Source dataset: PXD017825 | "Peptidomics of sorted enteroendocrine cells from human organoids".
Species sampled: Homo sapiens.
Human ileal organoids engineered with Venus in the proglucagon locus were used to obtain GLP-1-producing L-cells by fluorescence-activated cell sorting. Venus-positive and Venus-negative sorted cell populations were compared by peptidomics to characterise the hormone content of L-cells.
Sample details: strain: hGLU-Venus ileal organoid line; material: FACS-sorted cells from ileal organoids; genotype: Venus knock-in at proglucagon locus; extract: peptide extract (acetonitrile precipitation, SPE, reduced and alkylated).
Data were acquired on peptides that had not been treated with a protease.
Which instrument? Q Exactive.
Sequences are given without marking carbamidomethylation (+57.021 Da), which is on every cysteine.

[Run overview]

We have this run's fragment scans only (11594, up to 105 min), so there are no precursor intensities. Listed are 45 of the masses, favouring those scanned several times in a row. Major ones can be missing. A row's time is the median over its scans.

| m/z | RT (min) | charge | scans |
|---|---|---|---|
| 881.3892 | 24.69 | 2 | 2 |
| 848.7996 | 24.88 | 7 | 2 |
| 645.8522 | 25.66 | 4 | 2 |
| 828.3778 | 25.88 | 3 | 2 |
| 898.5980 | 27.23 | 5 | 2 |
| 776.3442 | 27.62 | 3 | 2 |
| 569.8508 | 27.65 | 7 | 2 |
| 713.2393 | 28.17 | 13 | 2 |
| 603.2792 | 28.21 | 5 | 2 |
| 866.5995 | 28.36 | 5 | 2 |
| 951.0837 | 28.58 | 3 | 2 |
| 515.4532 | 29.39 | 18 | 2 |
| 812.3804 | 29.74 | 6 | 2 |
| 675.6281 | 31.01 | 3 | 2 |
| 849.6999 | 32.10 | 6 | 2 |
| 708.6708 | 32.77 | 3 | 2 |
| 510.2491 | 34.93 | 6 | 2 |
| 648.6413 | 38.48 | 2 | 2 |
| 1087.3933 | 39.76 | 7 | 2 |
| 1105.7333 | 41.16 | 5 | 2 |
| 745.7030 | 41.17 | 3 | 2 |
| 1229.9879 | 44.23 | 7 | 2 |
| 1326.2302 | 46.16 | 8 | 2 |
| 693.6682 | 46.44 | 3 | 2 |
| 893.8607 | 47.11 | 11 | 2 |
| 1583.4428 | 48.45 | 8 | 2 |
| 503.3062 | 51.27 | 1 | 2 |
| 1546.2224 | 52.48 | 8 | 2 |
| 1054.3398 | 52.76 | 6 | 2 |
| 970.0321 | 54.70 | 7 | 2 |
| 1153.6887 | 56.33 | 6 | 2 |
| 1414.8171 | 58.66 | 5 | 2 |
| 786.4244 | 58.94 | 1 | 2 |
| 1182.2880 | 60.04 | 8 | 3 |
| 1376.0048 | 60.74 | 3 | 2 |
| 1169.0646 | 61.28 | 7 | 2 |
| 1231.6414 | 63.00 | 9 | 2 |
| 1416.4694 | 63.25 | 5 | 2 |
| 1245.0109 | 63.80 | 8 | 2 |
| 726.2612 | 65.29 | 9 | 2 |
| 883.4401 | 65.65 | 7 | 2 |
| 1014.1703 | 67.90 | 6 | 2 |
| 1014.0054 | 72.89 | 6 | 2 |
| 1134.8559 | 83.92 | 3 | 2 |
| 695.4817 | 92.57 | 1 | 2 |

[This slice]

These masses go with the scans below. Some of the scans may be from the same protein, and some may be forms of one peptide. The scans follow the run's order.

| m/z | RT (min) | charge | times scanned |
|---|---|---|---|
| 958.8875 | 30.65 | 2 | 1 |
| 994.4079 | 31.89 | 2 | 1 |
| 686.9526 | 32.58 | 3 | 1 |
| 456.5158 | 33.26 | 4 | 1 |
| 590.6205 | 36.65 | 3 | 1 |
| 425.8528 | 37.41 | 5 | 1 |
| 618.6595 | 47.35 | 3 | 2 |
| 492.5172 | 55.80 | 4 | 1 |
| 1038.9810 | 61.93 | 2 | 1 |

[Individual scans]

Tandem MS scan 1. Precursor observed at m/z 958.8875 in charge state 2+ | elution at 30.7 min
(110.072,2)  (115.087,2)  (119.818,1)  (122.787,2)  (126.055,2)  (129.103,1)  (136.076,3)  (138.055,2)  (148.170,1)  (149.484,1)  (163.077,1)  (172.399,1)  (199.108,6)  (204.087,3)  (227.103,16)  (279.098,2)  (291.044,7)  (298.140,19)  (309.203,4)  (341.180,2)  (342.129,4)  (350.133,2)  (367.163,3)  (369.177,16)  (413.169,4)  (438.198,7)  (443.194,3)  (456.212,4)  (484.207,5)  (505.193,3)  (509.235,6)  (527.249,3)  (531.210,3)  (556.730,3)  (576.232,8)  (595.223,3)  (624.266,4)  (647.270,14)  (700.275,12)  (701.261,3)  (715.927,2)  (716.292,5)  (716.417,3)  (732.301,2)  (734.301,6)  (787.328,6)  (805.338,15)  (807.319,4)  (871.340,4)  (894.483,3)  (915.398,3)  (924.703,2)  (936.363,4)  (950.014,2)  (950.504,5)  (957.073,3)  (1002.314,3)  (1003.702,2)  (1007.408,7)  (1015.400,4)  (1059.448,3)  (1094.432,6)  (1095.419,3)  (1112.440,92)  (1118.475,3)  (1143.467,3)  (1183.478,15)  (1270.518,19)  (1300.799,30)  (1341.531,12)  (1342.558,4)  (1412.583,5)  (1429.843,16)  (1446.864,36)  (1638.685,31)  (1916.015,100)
Explained peaks: 110.07 (immonium H), 136.08 (immonium Y), 199.11 (internal PE-CO), 227.10 (internal PE), 279.10 (b2+), 298.14 (internal PEA), 342.13 (internal DPE), 369.18 (internal PEAA), 413.17 (internal DPEA), 443.19 (y4+), 456.21 (internal PEAAS), 505.19 (b4+), 527.25 (internal PEAASA), 556.73 (y11++), 576.23 (b5+), 647.27 (b6+), 700.28 (y6+), 716.29 (b7-H2O+), 734.30 (b7+), 787.33 (b8-H2O+), 805.34 (b8+), 871.34 (y8+), 1015.40 (y10+), 1094.43 (y11-H2O+), 1095.42 (y11-NH3+), 1112.44 (y11+), 1183.48 (y12+), 1270.52 (y13+), 1412.58 (y15+), 1638.69 (y17+)
Proposed sequence: YDPEAASAPGSGNPCHEAS, 99%

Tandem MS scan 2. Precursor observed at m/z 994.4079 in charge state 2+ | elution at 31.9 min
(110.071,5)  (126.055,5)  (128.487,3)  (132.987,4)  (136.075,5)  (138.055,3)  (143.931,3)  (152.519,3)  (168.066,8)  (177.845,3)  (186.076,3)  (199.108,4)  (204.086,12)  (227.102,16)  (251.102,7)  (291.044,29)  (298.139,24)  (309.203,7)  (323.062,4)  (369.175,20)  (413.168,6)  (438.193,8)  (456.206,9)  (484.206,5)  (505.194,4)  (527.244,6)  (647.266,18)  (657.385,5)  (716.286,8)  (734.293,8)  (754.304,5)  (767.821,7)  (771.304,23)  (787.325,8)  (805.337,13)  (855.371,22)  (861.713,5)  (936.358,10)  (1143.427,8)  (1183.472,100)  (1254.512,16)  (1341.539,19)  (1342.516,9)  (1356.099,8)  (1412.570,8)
Against scan 1, the neutral mass is about 71.04 Da heavier. Shared peaks include that scan's b4+, b6+, b7+ and b8+. Moved by the same mass: that scan's y6+ to 771.30 (y7+ here), y11+ to 1183.47 (y12+ here), y12+ to 1254.51 (y13+ here), y13+ to 1341.54 (y14+ here).
Explained peaks: 110.07 (immonium H), 136.08 (immonium Y), 199.11 (internal PE-CO), 227.10 (internal PE), 251.10 (a2+), 298.14 (internal PEA), 369.18 (internal PEAA), 413.17 (internal DPEA), 456.21 (internal PEAAS), 505.19 (b4+), 527.24 (internal PEAASA), 647.27 (b6+), 716.29 (b7-H2O+), 734.29 (b7+), 771.30 (y7+), 787.33 (b8-H2O+), 805.34 (b8+), 855.37 (y18++), 1183.47 (y12+), 1254.51 (y13+), 1341.54 (y14+), 1412.57 (y15+)
Proposed sequence: YDPEAASAPGSGNPCHEASA, 90%

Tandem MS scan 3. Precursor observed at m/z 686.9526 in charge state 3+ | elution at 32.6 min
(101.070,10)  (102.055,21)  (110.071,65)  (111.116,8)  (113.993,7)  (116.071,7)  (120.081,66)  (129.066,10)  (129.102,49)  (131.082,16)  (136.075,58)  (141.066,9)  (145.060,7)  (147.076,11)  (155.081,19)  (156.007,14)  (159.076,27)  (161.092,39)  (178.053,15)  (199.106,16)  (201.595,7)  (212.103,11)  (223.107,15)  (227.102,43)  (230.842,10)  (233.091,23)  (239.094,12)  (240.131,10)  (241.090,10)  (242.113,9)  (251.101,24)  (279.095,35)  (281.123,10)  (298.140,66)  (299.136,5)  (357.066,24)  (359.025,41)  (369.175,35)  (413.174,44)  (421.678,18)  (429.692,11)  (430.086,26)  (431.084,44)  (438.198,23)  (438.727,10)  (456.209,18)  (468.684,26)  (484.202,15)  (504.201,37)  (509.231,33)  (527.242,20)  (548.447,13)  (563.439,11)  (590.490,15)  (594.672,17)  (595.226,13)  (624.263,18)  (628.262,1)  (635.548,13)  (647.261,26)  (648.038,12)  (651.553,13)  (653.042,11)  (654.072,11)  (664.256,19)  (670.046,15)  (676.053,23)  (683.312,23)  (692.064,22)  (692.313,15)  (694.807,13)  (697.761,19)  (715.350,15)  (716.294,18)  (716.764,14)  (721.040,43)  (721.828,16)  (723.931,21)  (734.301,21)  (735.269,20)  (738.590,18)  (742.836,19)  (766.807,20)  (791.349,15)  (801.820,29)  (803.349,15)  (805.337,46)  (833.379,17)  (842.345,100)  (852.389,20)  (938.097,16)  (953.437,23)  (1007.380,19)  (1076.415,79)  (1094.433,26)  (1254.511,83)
Against scan 2, the neutral mass is about 71.03 Da heavier. The peaks in common include that scan's b6+, b7+ and b8+. Shifted by that mass: that scan's y7+ to 842.35 (y8+ here), y12+ to 1254.51 (y13+ here).
Explained peaks: 102.06 (immonium E), 110.07 (immonium H), 136.08 (immonium Y), 161.09 (y2+), 242.11 (internal PGS), 251.10 (a2+), 279.10 (b2+), 298.14 (internal PEA), 299.14 (internal PGSG), 369.18 (internal PEAA), 413.17 (internal PGSGN), 421.68 (y8++), 456.21 (internal PEAAS), 527.24 (internal PEAASA), 595.23 (internal PCHEA), 647.26 (b6+), 716.29 (b7-H2O+), 734.30 (b7+), 805.34 (b8+), 842.35 (y8+), 1254.51 (y13+)
Proposed sequence: YDPEAASAPGSGNPCHEASAA, 90%

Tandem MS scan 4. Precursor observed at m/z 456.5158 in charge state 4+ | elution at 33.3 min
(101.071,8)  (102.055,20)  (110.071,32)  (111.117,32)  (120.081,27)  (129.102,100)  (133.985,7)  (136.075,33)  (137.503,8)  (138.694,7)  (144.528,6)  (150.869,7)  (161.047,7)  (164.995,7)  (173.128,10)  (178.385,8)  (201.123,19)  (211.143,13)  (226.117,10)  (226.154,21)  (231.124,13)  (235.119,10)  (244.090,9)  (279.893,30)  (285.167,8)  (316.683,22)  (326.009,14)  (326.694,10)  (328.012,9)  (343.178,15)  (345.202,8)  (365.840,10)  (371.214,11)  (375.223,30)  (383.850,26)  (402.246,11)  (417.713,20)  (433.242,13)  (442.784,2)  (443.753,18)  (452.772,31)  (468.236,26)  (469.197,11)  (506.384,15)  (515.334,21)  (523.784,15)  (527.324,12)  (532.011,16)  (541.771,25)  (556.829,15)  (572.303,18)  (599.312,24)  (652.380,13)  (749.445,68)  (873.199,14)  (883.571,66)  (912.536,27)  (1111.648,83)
Explained peaks: 101.07 (immonium Q), 102.06 (immonium E), 110.07 (immonium H), 244.09 (b2+), 285.17 (y2-H2O+), 326.69 (y5++), 371.21 (y9+++), 375.22 (y6++), 402.25 (y3+), 443.75 (y7++), 469.20 (b4-NH3+), 515.33 (y4+), 527.32 (y13+++), 599.31 (b5+), 652.38 (y5+), 749.45 (y6+), 1111.65 (y9+)
Proposed sequence: NENKLLPKHPHLVRQ, 99%

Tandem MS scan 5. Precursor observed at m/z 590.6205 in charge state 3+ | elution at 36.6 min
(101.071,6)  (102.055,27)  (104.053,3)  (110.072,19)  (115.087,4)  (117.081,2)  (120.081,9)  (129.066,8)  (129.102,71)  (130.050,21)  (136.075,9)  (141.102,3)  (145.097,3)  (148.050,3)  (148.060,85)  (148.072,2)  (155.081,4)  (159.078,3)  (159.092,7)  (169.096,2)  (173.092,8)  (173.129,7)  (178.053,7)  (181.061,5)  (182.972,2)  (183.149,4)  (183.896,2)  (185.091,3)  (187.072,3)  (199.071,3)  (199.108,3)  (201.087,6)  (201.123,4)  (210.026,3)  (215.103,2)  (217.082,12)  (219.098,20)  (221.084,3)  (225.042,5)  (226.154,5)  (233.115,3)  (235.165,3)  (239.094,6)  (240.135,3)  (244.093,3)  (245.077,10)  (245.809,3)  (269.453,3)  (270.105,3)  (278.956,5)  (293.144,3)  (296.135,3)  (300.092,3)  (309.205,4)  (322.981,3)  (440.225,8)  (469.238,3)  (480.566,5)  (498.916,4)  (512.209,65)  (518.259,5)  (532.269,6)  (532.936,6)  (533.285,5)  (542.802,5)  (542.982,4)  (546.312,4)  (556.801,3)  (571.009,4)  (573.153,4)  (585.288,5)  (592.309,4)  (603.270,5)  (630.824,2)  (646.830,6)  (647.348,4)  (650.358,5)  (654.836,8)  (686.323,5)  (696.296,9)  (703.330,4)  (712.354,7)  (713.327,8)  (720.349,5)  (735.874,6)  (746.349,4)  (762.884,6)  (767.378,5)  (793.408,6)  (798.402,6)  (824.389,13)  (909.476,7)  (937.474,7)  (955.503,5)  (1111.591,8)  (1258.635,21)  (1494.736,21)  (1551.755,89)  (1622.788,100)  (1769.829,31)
Explained peaks: 101.07 (immonium Q), 102.06 (immonium E), 129.07 (internal AG), 130.05 (y1-H2O+), 148.06 (y1+), 159.08 (internal DA-CO), 159.09 (immonium W), 185.09 (internal PS), 187.07 (internal DA), 201.09 (y2-H2O+), 219.10 (y2+), 244.09 (internal GDA), 296.14 (b5-H2O++), 469.24 (b8++), 512.21 (b4+), 533.29 (b9++), 654.84 (b11++), 696.30 (b6+), 712.35 (b12++), 767.38 (b14-H2O++), 824.39 (b7+), 909.48 (a8+), 937.47 (b8+), 1258.64 (y12+), 1494.74 (b13+), 1551.76 (b14+), 1622.79 (b15+)
Proposed sequence: [Gln->pyro-Glu]-QERDPSKIKWGDAGAE, 99%

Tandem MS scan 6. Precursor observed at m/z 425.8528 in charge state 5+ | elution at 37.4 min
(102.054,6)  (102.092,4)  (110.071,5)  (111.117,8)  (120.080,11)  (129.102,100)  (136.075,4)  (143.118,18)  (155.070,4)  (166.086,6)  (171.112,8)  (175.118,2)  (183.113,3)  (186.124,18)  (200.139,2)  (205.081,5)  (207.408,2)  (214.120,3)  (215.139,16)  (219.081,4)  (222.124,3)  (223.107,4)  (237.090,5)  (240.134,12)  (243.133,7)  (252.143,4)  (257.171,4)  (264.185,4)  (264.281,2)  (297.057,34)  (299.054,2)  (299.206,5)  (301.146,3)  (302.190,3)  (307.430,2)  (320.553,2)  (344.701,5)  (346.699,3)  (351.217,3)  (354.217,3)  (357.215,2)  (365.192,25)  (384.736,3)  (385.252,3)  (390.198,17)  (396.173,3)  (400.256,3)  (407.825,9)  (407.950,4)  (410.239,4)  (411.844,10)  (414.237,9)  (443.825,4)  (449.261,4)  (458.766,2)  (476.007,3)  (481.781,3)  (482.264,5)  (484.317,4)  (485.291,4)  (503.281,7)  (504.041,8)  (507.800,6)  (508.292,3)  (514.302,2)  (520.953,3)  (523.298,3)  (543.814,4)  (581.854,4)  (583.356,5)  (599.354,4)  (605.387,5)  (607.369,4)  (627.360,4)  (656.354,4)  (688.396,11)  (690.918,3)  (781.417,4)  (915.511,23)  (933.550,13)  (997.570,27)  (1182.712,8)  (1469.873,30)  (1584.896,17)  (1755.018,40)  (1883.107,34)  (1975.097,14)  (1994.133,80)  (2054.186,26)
Explained peaks: 102.05 (immonium E), 143.12 (internal GL-CO), 171.11 (internal GL), 186.12 (internal KG), 200.14 (internal AK), 205.08 (y2+), 214.12 (internal VGG), 215.14 (a2+), 243.13 (b2+), 252.14 (y5++), 299.21 (internal KGL), 344.70 (y7++), 385.25 (internal GAKK), 390.20 (y4+), 410.24 (b4-H2O+), 449.26 (y10-H2O++), 503.28 (y5+), 507.80 (y11++), 607.37 (y13++), 656.35 (b6+), 688.40 (y7+), 915.51 (y10+), 933.55 (y20-NH3++), 997.57 (y11-NH3+), 1469.87 (y16+), 1584.90 (y17+), 1755.02 (y19+), 1883.11 (y20+), 1994.13 (y21-H2O+)
Proposed sequence: LEKGLDGAKKAVGGLGKLGKDA, 99%

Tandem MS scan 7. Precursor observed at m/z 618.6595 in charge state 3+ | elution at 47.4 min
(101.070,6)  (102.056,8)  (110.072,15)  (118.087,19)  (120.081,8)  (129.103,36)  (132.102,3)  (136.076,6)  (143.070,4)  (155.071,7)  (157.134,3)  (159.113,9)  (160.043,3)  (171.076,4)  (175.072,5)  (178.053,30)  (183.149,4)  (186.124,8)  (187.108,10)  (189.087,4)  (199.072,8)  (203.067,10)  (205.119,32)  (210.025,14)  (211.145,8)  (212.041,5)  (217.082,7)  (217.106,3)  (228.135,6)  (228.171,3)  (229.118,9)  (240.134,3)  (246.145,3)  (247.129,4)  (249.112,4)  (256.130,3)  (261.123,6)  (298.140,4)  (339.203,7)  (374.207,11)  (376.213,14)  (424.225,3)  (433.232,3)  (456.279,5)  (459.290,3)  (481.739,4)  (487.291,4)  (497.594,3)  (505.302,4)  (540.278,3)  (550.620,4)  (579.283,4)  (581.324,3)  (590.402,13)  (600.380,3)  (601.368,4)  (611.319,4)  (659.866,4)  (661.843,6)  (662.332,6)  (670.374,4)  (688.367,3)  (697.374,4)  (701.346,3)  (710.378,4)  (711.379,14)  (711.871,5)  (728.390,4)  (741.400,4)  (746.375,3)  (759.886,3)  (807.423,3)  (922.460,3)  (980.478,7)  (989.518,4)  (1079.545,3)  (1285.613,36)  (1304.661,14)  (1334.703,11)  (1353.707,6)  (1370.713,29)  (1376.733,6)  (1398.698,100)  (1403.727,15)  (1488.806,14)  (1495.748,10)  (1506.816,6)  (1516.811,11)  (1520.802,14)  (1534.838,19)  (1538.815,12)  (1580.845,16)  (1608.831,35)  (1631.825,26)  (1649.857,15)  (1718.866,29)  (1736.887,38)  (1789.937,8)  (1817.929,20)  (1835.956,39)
Explained peaks: 102.06 (a1+), 110.07 (immonium H), 118.09 (y1+), 187.11 (y2-H2O+), 189.09 (a2+), 199.07 (b2-H2O+), 205.12 (y2+), 217.08 (b2+), 228.14 (internal GAV), 298.14 (b3-H2O+), 424.23 (b9-H2O++), 433.23 (y4+), 481.74 (b10-H2O++), 540.28 (b11++), 611.32 (b7-H2O+), 661.84 (b13++), 710.38 (b8-H2O+), 711.38 (b14++), 728.39 (b8+), 741.40 (y14++), 980.48 (b10+), 989.52 (y9+), 1079.55 (b11+), 1304.66 (b13-H2O+), 1353.71 (y13+), 1403.73 (b14-H2O+), 1516.81 (b15-H2O+), 1520.80 (y15-H2O+), 1534.84 (b15+), 1538.82 (y15+), 1631.83 (b16-H2O+), 1649.86 (b16+), 1718.87 (b17-H2O+), 1736.89 (b17+)
Proposed sequence: ESVGKGAVHDVKDVLDSV, 99%

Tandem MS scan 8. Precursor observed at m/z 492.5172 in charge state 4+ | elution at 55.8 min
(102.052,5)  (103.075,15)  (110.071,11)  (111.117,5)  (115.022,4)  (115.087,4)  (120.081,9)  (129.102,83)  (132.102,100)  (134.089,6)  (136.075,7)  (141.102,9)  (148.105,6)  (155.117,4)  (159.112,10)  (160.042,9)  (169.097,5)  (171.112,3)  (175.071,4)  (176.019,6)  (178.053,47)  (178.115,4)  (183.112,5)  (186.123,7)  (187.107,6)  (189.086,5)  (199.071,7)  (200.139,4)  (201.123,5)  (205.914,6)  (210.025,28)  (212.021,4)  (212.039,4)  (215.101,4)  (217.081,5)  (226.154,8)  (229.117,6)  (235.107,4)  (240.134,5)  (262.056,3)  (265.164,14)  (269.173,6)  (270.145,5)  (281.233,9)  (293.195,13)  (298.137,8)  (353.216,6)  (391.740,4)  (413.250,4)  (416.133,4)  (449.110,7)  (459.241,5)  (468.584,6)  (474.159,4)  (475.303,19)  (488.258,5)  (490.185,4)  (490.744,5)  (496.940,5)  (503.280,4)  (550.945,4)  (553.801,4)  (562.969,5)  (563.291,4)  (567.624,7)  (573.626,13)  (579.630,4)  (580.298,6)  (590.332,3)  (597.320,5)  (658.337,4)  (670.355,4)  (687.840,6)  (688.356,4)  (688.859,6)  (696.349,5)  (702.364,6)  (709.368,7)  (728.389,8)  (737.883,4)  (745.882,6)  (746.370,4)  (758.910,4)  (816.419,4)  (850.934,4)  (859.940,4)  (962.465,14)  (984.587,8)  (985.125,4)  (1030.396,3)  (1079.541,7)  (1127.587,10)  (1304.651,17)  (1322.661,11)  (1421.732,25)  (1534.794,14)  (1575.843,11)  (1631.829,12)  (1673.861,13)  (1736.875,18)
Relative to scan 7, the neutral mass is about 113.08 Da heavier. The peaks in common include scan 7's b2+, b8+, b11+ and b17+.
Explained peaks: 110.07 (immonium H), 132.10 (y1+), 189.09 (a2+), 199.07 (b2-H2O+), 217.08 (b2+), 298.14 (b3-H2O+), 488.26 (precursor-NH3++++), 490.74 (b10++), 579.63 (b17+++), 702.36 (b14-H2O++), 728.39 (b8+), 758.91 (b15-H2O++), 816.42 (b16-H2O++), 859.94 (b17-H2O++), 962.47 (b10-H2O+), 1079.54 (b11+), 1304.65 (b13-H2O+), 1322.66 (b13+), 1421.73 (b14+), 1631.83 (b16-H2O+), 1736.88 (b17+)
Proposed sequence: ESVGKGAVHDVKDVLDSVL, 99%

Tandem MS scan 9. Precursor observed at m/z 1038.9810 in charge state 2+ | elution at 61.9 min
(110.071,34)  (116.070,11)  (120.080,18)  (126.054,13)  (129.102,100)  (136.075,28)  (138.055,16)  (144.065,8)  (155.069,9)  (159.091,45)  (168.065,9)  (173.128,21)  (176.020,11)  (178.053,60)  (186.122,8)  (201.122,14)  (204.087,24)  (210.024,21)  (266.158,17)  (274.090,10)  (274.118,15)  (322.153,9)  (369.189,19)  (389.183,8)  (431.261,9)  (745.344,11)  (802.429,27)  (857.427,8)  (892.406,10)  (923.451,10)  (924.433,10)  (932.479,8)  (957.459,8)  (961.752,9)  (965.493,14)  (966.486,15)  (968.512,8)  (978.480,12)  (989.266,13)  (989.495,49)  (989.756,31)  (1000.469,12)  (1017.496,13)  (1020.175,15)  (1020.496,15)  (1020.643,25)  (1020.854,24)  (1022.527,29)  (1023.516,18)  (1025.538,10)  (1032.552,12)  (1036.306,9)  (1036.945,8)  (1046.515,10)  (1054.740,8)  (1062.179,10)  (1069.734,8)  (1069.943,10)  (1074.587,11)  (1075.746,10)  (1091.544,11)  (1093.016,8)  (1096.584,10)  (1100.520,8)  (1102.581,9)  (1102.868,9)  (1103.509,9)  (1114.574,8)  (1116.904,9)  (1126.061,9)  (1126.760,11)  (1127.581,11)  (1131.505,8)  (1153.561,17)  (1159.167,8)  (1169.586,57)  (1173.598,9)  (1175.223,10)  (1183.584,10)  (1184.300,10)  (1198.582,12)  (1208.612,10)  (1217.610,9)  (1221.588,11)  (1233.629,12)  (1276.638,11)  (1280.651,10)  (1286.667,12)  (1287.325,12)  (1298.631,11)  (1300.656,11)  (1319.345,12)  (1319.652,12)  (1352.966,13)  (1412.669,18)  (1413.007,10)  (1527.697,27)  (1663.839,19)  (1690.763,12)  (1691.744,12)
Explained peaks: 120.08 (immonium F), 136.08 (immonium Y), 159.09 (immonium W), 173.13 (a2+), 201.12 (b2+), 369.19 (b3-H2O+), 802.43 (y7+), 965.49 (y8+), 1022.53 (y9+), 1169.59 (y10+), 1298.63 (y11+), 1412.67 (y12+), 1527.70 (y13+), 1690.76 (y14+)
Proposed sequence: ISWYDNEFGYSNRVVDL, 90%

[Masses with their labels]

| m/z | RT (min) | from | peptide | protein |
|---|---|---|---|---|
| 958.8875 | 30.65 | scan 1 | YDPEAASAPGSGNPCHEAS | DCD, a contaminant |
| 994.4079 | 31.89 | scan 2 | YDPEAASAPGSGNPCHEASA | DCD, a contaminant |
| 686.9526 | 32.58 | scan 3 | YDPEAASAPGSGNPCHEASAA | DCD, a contaminant |
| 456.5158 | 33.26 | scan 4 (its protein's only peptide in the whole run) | NENKLLPKHPHLVRQ | DSG2 (rests on one peptide) |
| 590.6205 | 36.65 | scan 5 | [Gln->pyro-Glu]-QERDPSKIKWGDAGAE | GAPDH |
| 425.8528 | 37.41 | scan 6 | LEKGLDGAKKAVGGLGKLGKDA | DCD, a contaminant |
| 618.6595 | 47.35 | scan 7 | ESVGKGAVHDVKDVLDSV | DCD, a contaminant |
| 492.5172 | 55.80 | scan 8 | ESVGKGAVHDVKDVLDSVL | DCD, a contaminant |
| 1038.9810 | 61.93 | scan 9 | ISWYDNEFGYSNRVVDL | GAPDH |

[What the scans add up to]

- Scans 1, 2, 3, 6, 7 and 8: 6 peptides of Dermcidin (DCD, P81605), a common contaminant. These scans cover residues 20-40, 66-87 and 92-110 of its 110 residues.
- Scans 5 and 9: 2 peptides of Glyceraldehyde-3-phosphate dehydrogenase (GAPDH, P04406). These scans cover residues 78-93 and 311-327 of its 335 residues.